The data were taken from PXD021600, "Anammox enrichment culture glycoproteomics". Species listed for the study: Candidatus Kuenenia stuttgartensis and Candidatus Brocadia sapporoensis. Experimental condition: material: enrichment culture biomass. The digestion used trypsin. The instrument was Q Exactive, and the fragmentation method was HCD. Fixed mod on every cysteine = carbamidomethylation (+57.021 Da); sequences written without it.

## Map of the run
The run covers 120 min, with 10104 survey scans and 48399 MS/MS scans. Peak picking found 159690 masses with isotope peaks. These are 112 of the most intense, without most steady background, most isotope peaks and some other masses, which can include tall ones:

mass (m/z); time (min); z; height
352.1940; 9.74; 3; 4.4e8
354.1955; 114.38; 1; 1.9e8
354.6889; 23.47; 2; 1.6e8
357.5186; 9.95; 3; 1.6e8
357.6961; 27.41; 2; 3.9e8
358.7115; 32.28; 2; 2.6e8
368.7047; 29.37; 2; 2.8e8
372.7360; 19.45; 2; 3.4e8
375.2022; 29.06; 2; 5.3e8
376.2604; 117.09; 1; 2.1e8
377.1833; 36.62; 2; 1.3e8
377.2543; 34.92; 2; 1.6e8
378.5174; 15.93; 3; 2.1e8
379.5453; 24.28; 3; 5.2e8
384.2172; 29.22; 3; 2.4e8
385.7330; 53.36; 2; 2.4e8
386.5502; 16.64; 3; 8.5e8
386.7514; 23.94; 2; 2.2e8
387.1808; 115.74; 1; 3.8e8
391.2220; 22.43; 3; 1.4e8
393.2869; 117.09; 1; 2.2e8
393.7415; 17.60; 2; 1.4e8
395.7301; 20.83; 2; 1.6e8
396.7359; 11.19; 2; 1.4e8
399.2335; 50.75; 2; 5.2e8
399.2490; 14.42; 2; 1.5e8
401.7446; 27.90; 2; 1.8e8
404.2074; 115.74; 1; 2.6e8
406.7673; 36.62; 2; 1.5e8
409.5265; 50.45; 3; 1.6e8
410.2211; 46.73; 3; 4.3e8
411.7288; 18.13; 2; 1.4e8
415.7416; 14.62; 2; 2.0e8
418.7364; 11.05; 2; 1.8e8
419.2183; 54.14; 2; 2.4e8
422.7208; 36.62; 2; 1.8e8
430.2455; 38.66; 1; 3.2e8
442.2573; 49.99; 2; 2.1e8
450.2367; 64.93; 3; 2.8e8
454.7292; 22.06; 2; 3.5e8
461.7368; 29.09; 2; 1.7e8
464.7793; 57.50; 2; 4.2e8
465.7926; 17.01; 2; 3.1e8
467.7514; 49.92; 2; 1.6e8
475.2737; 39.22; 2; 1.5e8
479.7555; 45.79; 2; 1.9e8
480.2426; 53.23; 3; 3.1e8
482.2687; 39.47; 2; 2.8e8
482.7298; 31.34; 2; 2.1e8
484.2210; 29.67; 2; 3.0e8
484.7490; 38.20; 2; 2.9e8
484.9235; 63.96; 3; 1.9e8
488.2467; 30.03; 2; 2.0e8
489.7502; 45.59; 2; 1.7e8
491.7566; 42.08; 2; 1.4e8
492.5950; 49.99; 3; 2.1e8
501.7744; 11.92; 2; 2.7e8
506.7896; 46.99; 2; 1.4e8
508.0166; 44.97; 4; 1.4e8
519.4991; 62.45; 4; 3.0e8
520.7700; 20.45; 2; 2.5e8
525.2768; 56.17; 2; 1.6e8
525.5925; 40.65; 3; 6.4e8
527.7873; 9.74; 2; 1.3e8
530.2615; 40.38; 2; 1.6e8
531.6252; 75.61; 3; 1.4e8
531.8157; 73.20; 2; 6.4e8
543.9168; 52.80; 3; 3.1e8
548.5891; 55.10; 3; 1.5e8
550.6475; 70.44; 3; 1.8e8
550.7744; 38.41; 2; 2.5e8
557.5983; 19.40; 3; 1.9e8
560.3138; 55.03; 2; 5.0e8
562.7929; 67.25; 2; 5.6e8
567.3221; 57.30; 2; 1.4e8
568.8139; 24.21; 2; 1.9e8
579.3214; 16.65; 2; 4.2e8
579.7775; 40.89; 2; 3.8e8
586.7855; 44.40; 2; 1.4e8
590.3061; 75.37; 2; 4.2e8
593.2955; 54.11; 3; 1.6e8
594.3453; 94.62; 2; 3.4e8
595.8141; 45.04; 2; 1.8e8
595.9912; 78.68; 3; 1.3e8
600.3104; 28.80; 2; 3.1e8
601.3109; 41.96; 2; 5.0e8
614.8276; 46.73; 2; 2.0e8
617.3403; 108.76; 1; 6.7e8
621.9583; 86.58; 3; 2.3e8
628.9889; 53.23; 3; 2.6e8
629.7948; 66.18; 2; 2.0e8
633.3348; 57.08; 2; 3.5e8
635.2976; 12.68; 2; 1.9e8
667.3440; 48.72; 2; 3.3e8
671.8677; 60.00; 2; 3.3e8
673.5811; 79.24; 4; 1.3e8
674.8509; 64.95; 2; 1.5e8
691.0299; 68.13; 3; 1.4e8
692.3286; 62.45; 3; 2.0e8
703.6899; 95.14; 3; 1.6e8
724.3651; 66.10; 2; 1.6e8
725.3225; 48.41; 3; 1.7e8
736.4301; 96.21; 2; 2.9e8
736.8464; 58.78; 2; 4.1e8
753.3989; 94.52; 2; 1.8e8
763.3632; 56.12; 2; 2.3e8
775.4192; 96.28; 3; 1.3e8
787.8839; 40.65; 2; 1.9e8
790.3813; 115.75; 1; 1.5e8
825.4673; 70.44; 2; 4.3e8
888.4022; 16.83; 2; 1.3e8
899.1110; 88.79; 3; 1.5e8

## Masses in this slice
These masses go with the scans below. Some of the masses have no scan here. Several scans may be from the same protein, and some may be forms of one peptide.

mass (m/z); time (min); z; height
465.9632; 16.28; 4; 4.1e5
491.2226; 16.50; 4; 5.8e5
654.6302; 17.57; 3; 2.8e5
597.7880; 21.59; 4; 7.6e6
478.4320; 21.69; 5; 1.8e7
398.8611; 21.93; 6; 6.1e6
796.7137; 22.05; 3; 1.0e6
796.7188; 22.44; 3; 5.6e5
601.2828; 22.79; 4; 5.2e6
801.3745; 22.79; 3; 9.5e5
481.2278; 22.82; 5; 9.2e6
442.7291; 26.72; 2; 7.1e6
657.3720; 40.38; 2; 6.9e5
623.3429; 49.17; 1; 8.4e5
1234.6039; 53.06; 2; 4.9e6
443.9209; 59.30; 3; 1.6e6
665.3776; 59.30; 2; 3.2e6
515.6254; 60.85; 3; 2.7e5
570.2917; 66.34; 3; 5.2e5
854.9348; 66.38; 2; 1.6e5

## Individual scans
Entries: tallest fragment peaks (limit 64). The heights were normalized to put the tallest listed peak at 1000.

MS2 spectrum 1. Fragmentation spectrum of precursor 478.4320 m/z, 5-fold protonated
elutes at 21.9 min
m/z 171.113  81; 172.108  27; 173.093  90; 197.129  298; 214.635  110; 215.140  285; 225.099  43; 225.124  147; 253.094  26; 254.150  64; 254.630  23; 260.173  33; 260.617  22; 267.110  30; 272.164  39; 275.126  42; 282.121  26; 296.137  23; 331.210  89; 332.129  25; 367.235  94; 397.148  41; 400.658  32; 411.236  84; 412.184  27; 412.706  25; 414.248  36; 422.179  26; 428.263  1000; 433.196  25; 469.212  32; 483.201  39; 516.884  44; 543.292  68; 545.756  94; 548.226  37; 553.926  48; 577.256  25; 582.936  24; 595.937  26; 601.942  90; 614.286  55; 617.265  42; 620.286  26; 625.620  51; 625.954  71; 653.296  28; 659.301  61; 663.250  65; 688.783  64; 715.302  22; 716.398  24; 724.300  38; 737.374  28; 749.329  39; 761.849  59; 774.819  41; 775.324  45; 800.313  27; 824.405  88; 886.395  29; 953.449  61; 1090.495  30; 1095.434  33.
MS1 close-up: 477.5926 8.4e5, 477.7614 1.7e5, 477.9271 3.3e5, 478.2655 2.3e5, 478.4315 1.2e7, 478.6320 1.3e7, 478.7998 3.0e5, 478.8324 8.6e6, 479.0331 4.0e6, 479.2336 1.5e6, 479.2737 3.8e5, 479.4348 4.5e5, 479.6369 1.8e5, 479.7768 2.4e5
Likeliest peptide: ELGITAGSHSAHHHESGHDPAAR[Methyl], 90%
Fragment assignments: 260.173 -> y2, 331.210 -> y3, 428.263 -> y4, 214.635 -> y4²⁺, 543.292 -> y5, 737.374 -> y7, 824.405 -> y8, 412.706 -> y8²⁺, 953.449 -> y9, 1090.495 -> y10, 545.756 -> y10²⁺, 614.286 -> y11²⁺, 761.849 -> y14²⁺, 553.926 -> y15³⁺, 582.936 -> y16³⁺, 601.942 -> y17³⁺, 625.620 -> y18³⁺, 659.301 -> y19³⁺, 172.108 -> y1-NH3, 411.236 -> y4-NH3, 225.124 -> b2-H2O, 215.140 -> a2, 272.164 -> a3, 171.113 -> internal-LG, 173.093 -> internal-TA, 225.099 -> internal-SH, 253.094 -> internal-HD, 267.110 -> internal-HE, 275.126 -> internal-HH, 282.121 -> internal-GSH, 296.137 -> internal-HSA, 397.148 -> internal-SGHD, 412.184 -> internal-HHH, 433.196 -> internal-HSAH, 625.954 -> y18³⁺ 13C

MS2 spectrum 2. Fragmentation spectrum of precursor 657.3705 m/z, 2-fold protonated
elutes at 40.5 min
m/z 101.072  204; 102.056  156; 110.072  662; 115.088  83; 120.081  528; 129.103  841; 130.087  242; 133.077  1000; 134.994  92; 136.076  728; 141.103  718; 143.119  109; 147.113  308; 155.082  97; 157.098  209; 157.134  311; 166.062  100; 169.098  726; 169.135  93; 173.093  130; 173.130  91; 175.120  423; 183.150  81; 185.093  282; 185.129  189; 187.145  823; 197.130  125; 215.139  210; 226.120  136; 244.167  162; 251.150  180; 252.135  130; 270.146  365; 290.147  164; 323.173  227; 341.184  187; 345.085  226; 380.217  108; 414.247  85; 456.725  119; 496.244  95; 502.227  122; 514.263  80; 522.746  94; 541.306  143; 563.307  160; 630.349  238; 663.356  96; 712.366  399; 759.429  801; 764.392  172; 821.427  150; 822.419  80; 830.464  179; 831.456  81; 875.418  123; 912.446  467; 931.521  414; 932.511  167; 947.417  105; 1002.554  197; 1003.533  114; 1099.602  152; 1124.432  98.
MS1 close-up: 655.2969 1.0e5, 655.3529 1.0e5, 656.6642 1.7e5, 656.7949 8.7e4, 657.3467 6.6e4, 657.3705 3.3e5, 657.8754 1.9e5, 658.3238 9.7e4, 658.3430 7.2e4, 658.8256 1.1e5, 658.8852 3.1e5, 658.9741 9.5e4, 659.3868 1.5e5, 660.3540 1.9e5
Likeliest peptide: TLPATAPVSETVK, 99%
Fragment assignments: 147.113 -> y1, 563.307 -> y5, 759.429 -> y7, 380.217 -> y7²⁺, 830.464 -> y8, 931.521 -> y9, 1002.554 -> y10, 1099.602 -> y11, 215.139 -> b2, 129.103 -> y1-H2O, 130.087 -> y1-NH3, 323.173 -> y6-NH3²⁺, 541.306 -> y11-H2O²⁺, 197.130 -> b2-H2O, 187.145 -> a2, 252.135 -> internal-PAT-H2O, 270.146 -> internal-PAT, 341.184 -> internal-PATA, 102.056 -> imm E

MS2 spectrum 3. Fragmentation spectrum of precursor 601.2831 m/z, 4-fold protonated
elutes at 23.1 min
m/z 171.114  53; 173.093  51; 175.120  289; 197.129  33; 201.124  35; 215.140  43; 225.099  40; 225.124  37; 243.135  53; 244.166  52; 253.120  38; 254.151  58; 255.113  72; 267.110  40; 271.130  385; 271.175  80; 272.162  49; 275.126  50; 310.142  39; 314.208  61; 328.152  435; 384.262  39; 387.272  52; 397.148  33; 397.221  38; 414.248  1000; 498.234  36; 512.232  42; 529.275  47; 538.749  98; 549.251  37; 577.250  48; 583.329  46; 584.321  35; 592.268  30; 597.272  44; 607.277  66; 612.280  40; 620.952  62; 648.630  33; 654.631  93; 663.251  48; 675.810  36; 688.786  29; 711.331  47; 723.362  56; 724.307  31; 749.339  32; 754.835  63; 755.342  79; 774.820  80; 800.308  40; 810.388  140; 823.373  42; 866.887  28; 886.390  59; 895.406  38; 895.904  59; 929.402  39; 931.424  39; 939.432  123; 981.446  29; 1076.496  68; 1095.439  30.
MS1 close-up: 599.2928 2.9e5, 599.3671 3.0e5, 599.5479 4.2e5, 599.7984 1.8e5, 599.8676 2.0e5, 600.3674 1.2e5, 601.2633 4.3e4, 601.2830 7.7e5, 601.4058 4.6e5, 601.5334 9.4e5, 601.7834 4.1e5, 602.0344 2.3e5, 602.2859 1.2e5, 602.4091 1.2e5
Likeliest peptide: [Formyl]-ELGITAGSHSAHHHESGHDPAAR, 85%
Fragment assignments: 175.120 -> y1, 414.248 -> y4, 529.275 -> y5, 723.362 -> y7, 810.388 -> y8, 939.432 -> y9, 1076.496 -> y10, 538.749 -> y10²⁺, 607.277 -> y11²⁺, 675.810 -> y12²⁺, 711.331 -> y13²⁺, 823.373 -> y15²⁺, 549.251 -> y15³⁺, 866.887 -> y16²⁺, 895.406 -> y17²⁺, 597.272 -> y17³⁺, 620.952 -> y18³⁺, 654.631 -> y19³⁺, 271.130 -> b2, 328.152 -> b3, 397.221 -> y4-NH3, 886.390 -> y17-H2O²⁺, 253.120 -> b2-H2O, 310.142 -> b3-H2O, 243.135 -> a2, 171.114 -> internal-LG, 173.093 -> internal-TA, 197.129 -> internal-IT-H2O, 215.140 -> internal-IT, 225.099 -> internal-SH, 254.151 -> internal-GIT-H2O, 267.110 -> internal-HE, 272.162 -> internal-GIT, 275.126 -> internal-HH, 397.148 -> internal-SGHD, 895.904 -> y17²⁺ 13C

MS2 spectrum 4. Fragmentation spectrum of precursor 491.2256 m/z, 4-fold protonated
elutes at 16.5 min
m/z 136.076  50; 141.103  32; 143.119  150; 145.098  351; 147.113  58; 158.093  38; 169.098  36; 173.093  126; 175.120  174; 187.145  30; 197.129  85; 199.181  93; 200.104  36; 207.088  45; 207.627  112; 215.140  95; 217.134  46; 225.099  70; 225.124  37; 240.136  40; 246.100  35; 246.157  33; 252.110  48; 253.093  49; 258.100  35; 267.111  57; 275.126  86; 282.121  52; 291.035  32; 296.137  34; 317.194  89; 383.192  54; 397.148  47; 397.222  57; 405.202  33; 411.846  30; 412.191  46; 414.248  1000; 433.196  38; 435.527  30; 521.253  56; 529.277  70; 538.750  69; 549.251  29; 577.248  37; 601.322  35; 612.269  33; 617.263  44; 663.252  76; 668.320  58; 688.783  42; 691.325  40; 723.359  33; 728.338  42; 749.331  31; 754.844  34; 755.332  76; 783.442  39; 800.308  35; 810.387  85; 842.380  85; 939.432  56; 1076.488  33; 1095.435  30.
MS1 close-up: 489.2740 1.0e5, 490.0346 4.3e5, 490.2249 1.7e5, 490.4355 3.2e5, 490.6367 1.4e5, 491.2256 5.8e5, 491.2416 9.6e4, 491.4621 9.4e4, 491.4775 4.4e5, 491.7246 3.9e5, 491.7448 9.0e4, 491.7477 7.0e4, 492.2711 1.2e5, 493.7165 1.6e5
Against scan 3, this peptide measures about 440.23 Da lighter. Shared peaks include scan 3's y4, y5, y7, y8, y9, y10, y10²⁺ and y15³⁺.
Likeliest peptide: TAGSHSAHHHESGHDPAAR, 99%
Fragment assignments: 175.120 -> y1, 246.157 -> y2, 317.194 -> y3, 414.248 -> y4, 207.627 -> y4²⁺, 529.277 -> y5, 723.359 -> y7, 810.387 -> y8, 939.432 -> y9, 1076.488 -> y10, 538.750 -> y10²⁺, 754.844 -> y14²⁺, 549.251 -> y15³⁺, 173.093 -> b2, 749.331 -> b8, 296.137 -> b9³⁺, 158.093 -> y1-NH3, 397.222 -> y4-NH3, 145.098 -> a2, 141.103 -> internal-PA-CO, 169.098 -> internal-PA, 207.088 -> internal-SH-H2O, 225.099 -> internal-SH, 240.136 -> internal-PAA, 253.093 -> internal-HD, 267.111 -> internal-HE, 275.126 -> internal-HH, 282.121 -> internal-GSH, 397.148 -> internal-SGHD, 433.196 -> internal-HSAH

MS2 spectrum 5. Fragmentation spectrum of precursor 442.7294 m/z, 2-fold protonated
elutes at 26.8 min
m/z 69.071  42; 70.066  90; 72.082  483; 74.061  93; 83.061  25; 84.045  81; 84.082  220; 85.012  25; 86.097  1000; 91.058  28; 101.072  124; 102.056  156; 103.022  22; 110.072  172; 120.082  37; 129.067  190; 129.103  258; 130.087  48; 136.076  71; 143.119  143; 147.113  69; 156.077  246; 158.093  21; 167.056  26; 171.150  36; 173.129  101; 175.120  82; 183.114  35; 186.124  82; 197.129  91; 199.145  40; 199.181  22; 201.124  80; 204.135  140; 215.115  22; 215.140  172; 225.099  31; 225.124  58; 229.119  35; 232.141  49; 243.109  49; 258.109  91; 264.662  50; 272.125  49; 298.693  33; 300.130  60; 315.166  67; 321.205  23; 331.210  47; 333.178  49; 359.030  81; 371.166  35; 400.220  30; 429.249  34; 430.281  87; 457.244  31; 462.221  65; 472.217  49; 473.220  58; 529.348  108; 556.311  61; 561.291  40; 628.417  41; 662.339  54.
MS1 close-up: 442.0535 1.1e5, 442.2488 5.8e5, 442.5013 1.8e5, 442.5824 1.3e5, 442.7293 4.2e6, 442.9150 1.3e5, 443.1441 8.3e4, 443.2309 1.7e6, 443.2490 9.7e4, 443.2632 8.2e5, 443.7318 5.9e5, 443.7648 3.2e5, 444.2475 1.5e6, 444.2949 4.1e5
Likeliest peptide: ELGITAGSH, 80%
Fragment assignments: 156.077 -> y1, 243.109 -> y2, 300.130 -> y3, 371.166 -> y4, 472.217 -> y5, 225.099 -> y2-H2O, 225.124 -> b2-H2O, 102.056 -> a1, 215.140 -> a2, 74.061 -> imm T, 84.045 -> imm E-H2O, 86.097 -> imm L/I, 110.072 -> imm H

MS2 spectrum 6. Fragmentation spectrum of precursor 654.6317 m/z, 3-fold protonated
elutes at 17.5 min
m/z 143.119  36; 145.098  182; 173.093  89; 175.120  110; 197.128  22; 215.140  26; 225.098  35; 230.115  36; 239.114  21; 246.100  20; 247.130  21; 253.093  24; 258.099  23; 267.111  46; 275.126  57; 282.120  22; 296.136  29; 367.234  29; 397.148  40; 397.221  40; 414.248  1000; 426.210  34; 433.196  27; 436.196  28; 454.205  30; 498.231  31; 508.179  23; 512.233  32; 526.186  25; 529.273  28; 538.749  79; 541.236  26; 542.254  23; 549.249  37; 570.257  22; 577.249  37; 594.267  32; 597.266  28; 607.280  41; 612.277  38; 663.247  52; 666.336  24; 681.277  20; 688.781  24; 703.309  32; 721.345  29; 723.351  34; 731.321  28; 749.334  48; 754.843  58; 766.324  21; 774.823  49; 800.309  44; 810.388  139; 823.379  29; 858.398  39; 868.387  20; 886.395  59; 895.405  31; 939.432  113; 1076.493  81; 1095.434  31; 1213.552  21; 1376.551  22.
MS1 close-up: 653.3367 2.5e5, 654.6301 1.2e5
Same neutral mass as scan 4, at another charge. The peaks in common include that scan's y4, y5, y7, y8, y9, y10, y10²⁺ and y14²⁺.
Likeliest peptide: TAGSHSAHHHESGHDPAAR, 99%
Fragment assignments: 175.120 -> y1, 414.248 -> y4, 529.273 -> y5, 666.336 -> y6, 723.351 -> y7, 810.388 -> y8, 939.432 -> y9, 1076.493 -> y10, 538.749 -> y10²⁺, 1213.552 -> y11, 607.280 -> y11²⁺, 754.843 -> y14²⁺, 823.379 -> y15²⁺, 895.405 -> y17²⁺, 597.266 -> y17³⁺, 173.093 -> b2, 230.115 -> b3, 454.205 -> b5, 541.236 -> b6, 612.277 -> b7, 749.334 -> b8, 886.395 -> b9, 512.233 -> b10²⁺, 774.823 -> b15²⁺, 397.221 -> y4-NH3, 436.196 -> b5-H2O, 594.267 -> b7-H2O, 731.321 -> b8-H2O, 868.387 -> b9-H2O, 145.098 -> a2, 426.210 -> a5, 721.345 -> a8, 858.398 -> a9, 225.098 -> internal-SH, 239.114 -> internal-HE-CO, 247.130 -> internal-HH-CO, 253.093 -> internal-HD, 267.111 -> internal-HE, 275.126 -> internal-HH, 282.120 -> internal-GSH, 296.136 -> internal-HSA, 397.148 -> internal-SGHD, 433.196 -> internal-HSAH

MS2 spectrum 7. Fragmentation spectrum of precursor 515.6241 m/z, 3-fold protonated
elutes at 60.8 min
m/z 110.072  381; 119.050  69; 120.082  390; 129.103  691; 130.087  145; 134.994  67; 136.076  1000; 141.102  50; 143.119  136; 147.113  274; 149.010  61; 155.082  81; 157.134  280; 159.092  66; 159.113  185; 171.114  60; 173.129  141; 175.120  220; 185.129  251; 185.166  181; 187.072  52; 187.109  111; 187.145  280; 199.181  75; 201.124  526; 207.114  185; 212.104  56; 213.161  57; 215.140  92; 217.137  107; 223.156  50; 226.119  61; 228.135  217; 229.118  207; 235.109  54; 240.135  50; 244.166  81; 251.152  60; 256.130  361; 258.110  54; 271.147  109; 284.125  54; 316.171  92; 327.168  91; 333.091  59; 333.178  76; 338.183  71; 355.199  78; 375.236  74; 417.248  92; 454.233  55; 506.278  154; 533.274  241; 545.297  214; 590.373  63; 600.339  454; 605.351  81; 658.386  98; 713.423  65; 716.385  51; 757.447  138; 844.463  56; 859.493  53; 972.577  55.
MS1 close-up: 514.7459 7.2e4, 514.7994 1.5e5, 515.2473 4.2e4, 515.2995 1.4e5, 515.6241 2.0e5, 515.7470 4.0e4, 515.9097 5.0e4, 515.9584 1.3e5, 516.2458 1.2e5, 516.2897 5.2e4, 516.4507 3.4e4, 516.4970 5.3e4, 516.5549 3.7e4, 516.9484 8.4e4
Likeliest peptide: IVKDIQDQVMSIR, 90%
Fragment assignments: 175.120 -> y1, 375.236 -> y3, 506.278 -> y4, 605.351 -> y5, 545.297 -> y9²⁺, 716.385 -> y12²⁺, 213.161 -> b2, 185.166 -> a2

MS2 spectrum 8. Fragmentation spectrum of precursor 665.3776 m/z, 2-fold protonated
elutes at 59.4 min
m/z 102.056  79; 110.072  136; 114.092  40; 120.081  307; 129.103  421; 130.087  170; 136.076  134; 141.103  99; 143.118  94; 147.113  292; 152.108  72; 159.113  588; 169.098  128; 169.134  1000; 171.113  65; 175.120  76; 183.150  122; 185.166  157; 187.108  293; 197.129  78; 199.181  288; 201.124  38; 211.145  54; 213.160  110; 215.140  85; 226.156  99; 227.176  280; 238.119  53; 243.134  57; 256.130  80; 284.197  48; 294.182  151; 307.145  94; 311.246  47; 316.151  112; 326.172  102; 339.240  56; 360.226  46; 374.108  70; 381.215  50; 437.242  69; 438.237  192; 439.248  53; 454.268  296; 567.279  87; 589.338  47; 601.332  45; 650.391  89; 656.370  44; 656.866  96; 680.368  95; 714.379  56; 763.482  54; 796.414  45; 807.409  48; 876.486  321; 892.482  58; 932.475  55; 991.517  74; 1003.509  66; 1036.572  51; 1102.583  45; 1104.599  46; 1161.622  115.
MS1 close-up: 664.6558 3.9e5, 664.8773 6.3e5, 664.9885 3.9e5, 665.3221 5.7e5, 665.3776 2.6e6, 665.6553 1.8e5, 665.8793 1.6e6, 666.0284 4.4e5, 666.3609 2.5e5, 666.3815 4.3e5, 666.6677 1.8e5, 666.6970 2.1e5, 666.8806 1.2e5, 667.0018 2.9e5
Likeliest peptide: ILVADDITQNVK picked at isotope +1, 90%
Fragment assignments: 147.113 -> y1, 360.226 -> y3, 589.338 -> y5, 932.475 -> y8, 1003.509 -> y9, 1102.583 -> y10, 227.176 -> b2, 129.103 -> y1-H2O, 130.087 -> y1-NH3, 199.181 -> a2, 656.370 -> prec-NH3²⁺, 656.866 -> prec-NH3²⁺ 13C

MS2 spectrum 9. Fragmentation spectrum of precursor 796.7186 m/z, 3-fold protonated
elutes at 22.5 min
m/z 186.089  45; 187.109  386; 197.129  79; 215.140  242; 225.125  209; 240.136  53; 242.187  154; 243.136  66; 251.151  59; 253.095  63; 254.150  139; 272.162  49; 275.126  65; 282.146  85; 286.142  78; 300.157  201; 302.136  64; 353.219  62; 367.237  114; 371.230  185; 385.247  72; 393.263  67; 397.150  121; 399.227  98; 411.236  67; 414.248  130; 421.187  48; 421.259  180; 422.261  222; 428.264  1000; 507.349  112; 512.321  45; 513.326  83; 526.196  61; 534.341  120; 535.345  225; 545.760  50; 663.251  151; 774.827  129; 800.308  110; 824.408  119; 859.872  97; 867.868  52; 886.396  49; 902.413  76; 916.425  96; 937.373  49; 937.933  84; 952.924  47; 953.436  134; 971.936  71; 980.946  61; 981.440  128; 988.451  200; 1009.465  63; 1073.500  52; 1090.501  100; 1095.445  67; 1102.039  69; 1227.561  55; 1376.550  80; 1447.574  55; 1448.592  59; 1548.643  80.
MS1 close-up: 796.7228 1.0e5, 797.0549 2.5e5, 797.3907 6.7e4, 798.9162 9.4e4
Likeliest peptide: ELGITAGSHSAHHHESGHDPAAR[Methyl], 35%
Fragment assignments: 428.264 -> y4, 824.408 -> y8, 953.436 -> y9, 1090.501 -> y10, 545.760 -> y10²⁺, 1227.561 -> y11, 902.413 -> y17²⁺, 937.933 -> y18²⁺, 988.451 -> y19²⁺, 1073.500 -> y21²⁺, 243.136 -> b2, 300.157 -> b3, 980.946 -> b19²⁺, 411.236 -> y4-NH3, 225.125 -> b2-H2O, 282.146 -> b3-H2O, 971.936 -> b19-H2O²⁺, 215.140 -> a2, 272.162 -> a3, 240.136 -> internal-PAA, 385.247 -> internal-LGIT, 397.150 -> internal-SGHD, 421.187 -> internal-HDPA, 981.440 -> b19²⁺ 13C

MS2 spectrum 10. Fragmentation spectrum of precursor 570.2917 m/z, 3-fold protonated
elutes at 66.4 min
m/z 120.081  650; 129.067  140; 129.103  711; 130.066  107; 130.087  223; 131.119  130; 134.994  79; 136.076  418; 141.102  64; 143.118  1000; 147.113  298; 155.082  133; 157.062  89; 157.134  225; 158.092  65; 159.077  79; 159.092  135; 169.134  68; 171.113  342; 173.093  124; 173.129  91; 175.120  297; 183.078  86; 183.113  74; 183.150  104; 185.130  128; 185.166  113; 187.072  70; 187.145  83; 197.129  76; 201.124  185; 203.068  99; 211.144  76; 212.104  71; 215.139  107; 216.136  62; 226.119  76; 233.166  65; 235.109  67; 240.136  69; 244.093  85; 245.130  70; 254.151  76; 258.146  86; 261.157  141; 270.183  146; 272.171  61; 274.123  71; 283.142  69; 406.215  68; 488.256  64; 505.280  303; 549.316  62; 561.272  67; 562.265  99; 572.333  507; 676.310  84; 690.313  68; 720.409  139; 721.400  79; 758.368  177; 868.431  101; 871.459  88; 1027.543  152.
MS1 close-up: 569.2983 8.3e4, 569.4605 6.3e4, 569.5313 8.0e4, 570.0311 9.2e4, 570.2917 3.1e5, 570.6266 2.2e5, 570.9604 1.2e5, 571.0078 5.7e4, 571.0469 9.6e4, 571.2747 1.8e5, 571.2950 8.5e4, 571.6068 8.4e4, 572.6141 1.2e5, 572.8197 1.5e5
Likeliest peptide: GIEAGADDFISKPFNK, 90%
Fragment assignments: 147.113 -> y1, 261.157 -> y2, 505.280 -> y4, 720.409 -> y6, 171.113 -> b2, 129.103 -> y1-H2O, 130.087 -> y1-NH3, 488.256 -> y4-NH3, 143.118 -> a2, 244.093 -> internal-GAD, 120.081 -> imm F

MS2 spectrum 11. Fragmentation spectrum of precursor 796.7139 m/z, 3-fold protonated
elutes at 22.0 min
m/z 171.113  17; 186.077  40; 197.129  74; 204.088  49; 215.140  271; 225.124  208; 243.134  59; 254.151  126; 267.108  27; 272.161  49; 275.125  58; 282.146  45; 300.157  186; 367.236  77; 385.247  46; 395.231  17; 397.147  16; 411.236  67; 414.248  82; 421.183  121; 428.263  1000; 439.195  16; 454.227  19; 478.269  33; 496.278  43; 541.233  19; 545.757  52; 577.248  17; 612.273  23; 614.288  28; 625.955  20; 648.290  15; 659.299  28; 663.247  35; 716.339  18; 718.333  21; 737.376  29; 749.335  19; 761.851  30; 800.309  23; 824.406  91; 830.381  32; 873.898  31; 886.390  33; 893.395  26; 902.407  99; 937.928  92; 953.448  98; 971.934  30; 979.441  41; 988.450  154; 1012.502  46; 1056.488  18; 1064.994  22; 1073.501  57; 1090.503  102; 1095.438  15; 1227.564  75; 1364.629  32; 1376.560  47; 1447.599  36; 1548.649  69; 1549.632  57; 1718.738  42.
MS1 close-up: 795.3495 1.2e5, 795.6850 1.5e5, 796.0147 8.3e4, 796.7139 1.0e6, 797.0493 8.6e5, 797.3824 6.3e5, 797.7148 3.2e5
The same neutral mass as scan 1, at another charge and at about the same time. Recurring here: scan 1's y4, y7, y8, y9, y10, y10²⁺, y11²⁺ and y14²⁺.
Likeliest peptide: ELGITAGSHSAHHHESGHDPAAR[Methyl], 80%
Fragment assignments: 428.263 -> y4, 737.376 -> y7, 824.406 -> y8, 953.448 -> y9, 1090.503 -> y10, 545.757 -> y10²⁺, 1227.564 -> y11, 614.288 -> y11²⁺, 1364.629 -> y12, 761.851 -> y14²⁺, 830.381 -> y15²⁺, 873.898 -> y16²⁺, 902.407 -> y17²⁺, 937.928 -> y18²⁺, 988.450 -> y19²⁺, 1073.501 -> y21²⁺, 243.134 -> b2, 300.157 -> b3, 1064.994 -> b21²⁺, 411.236 -> y4-NH3, 893.395 -> y17-H2O²⁺, 979.441 -> y19-H2O²⁺, 225.124 -> b2-H2O, 282.146 -> b3-H2O, 395.231 -> b4-H2O, 496.278 -> b5-H2O, 971.934 -> b19-H2O²⁺, 215.140 -> a2, 272.161 -> a3, 171.113 -> internal-LG, 267.108 -> internal-HE, 275.125 -> internal-HH, 385.247 -> internal-LGIT, 397.147 -> internal-SGHD, 421.183 -> internal-HDPA

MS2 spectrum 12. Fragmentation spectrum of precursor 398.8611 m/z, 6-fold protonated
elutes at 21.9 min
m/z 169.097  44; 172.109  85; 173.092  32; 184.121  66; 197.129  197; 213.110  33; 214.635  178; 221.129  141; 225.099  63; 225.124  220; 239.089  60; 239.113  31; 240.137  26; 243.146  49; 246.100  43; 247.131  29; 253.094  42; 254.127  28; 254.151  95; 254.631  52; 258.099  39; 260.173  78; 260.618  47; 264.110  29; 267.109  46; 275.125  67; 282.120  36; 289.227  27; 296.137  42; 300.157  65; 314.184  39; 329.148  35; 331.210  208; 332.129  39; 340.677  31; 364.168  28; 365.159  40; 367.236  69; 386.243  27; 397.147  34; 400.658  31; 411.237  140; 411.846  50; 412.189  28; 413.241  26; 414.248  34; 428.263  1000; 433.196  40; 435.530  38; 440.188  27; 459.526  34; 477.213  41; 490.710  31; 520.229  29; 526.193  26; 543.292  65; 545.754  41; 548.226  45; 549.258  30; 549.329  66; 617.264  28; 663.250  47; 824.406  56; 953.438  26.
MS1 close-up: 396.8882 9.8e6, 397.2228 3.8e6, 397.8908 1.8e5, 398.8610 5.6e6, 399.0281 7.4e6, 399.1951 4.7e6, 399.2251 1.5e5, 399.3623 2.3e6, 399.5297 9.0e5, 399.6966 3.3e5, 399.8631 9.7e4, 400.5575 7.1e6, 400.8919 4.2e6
Likeliest peptide: ELGITAGSHSAHHHESGHDPAAR[Methyl], 40%
Fragment assignments: 260.173 -> y2, 331.210 -> y3, 428.263 -> y4, 214.635 -> y4²⁺, 543.292 -> y5, 340.677 -> y6²⁺, 824.406 -> y8, 953.438 -> y9, 545.754 -> y10²⁺, 300.157 -> b3, 413.241 -> b4, 172.109 -> y1-NH3, 243.146 -> y2-NH3, 314.184 -> y3-NH3, 411.237 -> y4-NH3, 225.124 -> b2-H2O, 169.097 -> internal-PA, 173.092 -> internal-TA, 225.099 -> internal-SH, 239.113 -> internal-HE-CO, 240.137 -> internal-PAA, 247.131 -> internal-HH-CO, 253.094 -> internal-HD, 264.110 -> internal-GSH-H2O, 267.109 -> internal-HE, 275.125 -> internal-HH, 282.120 -> internal-GSH, 296.137 -> internal-HSA, 397.147 -> internal-SGHD, 412.189 -> internal-HHH, 433.196 -> internal-HSAH

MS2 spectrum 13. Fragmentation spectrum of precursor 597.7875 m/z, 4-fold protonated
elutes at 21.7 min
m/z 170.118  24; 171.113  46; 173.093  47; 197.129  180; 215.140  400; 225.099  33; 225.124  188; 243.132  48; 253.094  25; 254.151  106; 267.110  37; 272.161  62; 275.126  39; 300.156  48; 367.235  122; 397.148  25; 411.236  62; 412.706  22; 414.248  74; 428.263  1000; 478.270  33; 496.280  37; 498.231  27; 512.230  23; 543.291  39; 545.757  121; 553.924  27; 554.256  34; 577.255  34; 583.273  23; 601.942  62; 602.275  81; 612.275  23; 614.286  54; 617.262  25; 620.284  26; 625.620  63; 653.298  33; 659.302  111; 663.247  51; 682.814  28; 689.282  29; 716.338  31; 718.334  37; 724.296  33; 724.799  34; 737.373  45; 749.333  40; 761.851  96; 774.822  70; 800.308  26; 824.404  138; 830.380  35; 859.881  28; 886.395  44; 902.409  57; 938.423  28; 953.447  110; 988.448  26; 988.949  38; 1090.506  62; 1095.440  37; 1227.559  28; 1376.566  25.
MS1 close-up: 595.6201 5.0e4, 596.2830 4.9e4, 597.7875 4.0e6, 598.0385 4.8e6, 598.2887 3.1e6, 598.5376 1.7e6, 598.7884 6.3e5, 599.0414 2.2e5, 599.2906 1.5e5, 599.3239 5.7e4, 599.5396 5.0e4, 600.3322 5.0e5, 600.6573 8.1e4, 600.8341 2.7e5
The same neutral mass as scan 1, in a different charge state and at about the same time. Shared peaks include scan 1's y10, y10²⁺, y11²⁺, y14²⁺, y15³⁺, y17³⁺, y18³⁺ and y19³⁺.
Likeliest peptide: ELGITAGSHSAHHHESGHDPAAR[Methyl], 80%
Fragment assignments: 428.263 -> y4, 543.291 -> y5, 737.373 -> y7, 824.404 -> y8, 412.706 -> y8²⁺, 953.447 -> y9, 1090.506 -> y10, 545.757 -> y10²⁺, 1227.559 -> y11, 614.286 -> y11²⁺, 682.814 -> y12²⁺, 761.851 -> y14²⁺, 830.380 -> y15²⁺, 553.924 -> y15³⁺, 902.409 -> y17²⁺, 601.942 -> y17³⁺, 625.620 -> y18³⁺, 988.448 -> y19²⁺, 659.302 -> y19³⁺, 243.132 -> b2, 300.156 -> b3, 411.236 -> y4-NH3, 225.124 -> b2-H2O, 496.280 -> b5-H2O, 215.140 -> a2, 272.161 -> a3, 171.113 -> internal-LG, 173.093 -> internal-TA, 225.099 -> internal-SH, 253.094 -> internal-HD, 267.110 -> internal-HE, 275.126 -> internal-HH, 397.148 -> internal-SGHD, 554.256 -> y15³⁺ 13C, 602.275 -> y17³⁺ 13C, 988.949 -> y19²⁺ 13C

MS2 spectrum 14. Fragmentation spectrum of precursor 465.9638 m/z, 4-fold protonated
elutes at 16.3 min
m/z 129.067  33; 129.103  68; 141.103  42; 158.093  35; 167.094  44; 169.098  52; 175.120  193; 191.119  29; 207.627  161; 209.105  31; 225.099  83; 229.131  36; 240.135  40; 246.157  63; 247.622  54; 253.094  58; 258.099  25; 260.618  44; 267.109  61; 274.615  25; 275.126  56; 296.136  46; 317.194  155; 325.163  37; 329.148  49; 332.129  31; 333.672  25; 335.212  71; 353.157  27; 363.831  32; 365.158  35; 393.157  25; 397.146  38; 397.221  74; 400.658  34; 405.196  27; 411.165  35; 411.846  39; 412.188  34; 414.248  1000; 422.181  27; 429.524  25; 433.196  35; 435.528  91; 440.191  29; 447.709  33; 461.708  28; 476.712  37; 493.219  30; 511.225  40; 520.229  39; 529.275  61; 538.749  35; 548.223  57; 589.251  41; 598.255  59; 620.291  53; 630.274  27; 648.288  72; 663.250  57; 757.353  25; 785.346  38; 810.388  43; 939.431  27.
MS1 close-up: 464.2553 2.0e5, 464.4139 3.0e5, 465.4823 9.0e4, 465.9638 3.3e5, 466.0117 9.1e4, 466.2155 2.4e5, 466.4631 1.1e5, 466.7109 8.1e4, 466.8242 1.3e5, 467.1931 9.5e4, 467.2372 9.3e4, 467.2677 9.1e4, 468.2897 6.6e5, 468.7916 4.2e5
Relative to scan 6, the neutral mass is about 101.05 Da lighter. Recurring here: scan 6's y1, y4, y5, y8, y9 and y10²⁺. Shifted by that mass: scan 6's b3 to 129.067 (b2 here), b5 to 353.157 (b4 here), b6 to 440.191 (b5 here), b7 to 511.225 (b6 here), b8 to 648.288 (b7 here).
Likeliest peptide: AGSHSAHHHESGHDPAAR, 99%
Fragment assignments: 175.120 -> y1, 246.157 -> y2, 317.194 -> y3, 414.248 -> y4, 207.627 -> y4²⁺, 529.275 -> y5, 333.672 -> y6²⁺, 810.388 -> y8, 939.431 -> y9, 538.749 -> y10²⁺, 412.188 -> y15⁴⁺, 129.067 -> b2, 353.157 -> b4, 440.191 -> b5, 511.225 -> b6, 648.288 -> b7, 785.346 -> b8, 461.708 -> b9²⁺, 598.255 -> b12²⁺, 158.093 -> y1-NH3, 229.131 -> y2-NH3, 397.221 -> y4-NH3, 422.181 -> b5-H2O, 493.219 -> b6-H2O, 630.274 -> b7-H2O, 589.251 -> b12-H2O²⁺, 325.163 -> a4, 620.291 -> a7, 757.353 -> a8, 141.103 -> internal-PA-CO, 169.098 -> internal-PA, 209.105 -> internal-AH, 225.099 -> internal-SH, 240.135 -> internal-PAA, 253.094 -> internal-HD, 267.109 -> internal-HE, 275.126 -> internal-HH, 296.136 -> internal-HSA, 397.146 -> internal-SGHD, 411.165 -> internal-HESG, 433.196 -> internal-HSAH

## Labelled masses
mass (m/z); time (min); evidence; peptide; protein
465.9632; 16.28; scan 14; AGSHSAHHHESGHDPAAR; kustc0694
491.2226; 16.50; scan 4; TAGSHSAHHHESGHDPAAR; kustc0694
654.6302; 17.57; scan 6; TAGSHSAHHHESGHDPAAR; kustc0694
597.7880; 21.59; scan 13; ELGITAGSHSAHHHESGHDPAAR[Methyl] (uncertain); kustc0694, if the peptide is right
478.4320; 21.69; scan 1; ELGITAGSHSAHHHESGHDPAAR[Methyl]; kustc0694
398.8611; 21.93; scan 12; ELGITAGSHSAHHHESGHDPAAR[Methyl] (only a guess); kustc0694, if the peptide is right
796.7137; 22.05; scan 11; ELGITAGSHSAHHHESGHDPAAR[Methyl] (uncertain); kustc0694, if the peptide is right
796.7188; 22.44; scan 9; ELGITAGSHSAHHHESGHDPAAR[Methyl] (only a guess); kustc0694, if the peptide is right
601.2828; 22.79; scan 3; [Formyl]-ELGITAGSHSAHHHESGHDPAAR; kustc0694
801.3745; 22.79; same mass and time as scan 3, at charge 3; [Formyl]-ELGITAGSHSAHHHESGHDPAAR; kustc0694
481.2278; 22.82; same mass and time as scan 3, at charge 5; [Formyl]-ELGITAGSHSAHHHESGHDPAAR; kustc0694
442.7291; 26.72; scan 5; ELGITAGSH (uncertain); kustc0694, if the peptide is right
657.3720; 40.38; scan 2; TLPATAPVSETVK; cheA
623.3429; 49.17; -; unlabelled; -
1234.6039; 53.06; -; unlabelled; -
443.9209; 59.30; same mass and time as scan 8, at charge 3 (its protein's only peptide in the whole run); ILVADDITQNVK picked at isotope +1; Response regulatory domain-containing protein (Q1PXZ7) (rests on one peptide)
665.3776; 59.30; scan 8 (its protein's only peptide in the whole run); ILVADDITQNVK picked at isotope +1; Response regulatory domain-containing protein (Q1PXZ7) (rests on one peptide)
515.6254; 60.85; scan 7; IVKDIQDQVMSIR; cheA
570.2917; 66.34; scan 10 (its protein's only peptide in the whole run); GIEAGADDFISKPFNK; Response regulatory domain-containing protein (Q1PXZ7) (rests on one peptide)
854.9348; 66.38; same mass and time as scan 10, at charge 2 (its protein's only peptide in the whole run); GIEAGADDFISKPFNK; Response regulatory domain-containing protein (Q1PXZ7) (rests on one peptide)

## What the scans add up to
- Scans 1, 3, 4, 6 and 14: 3 peptides of Hydrazine dehydrogenase (kustc0694, Q1PW30, Kuenenia stuttgartiensis). These scans cover residues 555-577 of its 582 residues. Scans 5, 9, 11, 12 and 13 may belong here too.
- Scans 2 and 7: 2 peptides of Chemotaxis protein CheA (cheA, Q1PXP0, Kuenenia stuttgartiensis). These scans cover residues 216-228 and 272-284 of its 606 residues.
- Scans 8 and 10: 2 peptides of Response regulatory domain-containing protein (KsCSTR_03160, Q1PXZ7, Kuenenia stuttgartiensis). These scans cover residues 4-15 and 93-108 of its 238 residues.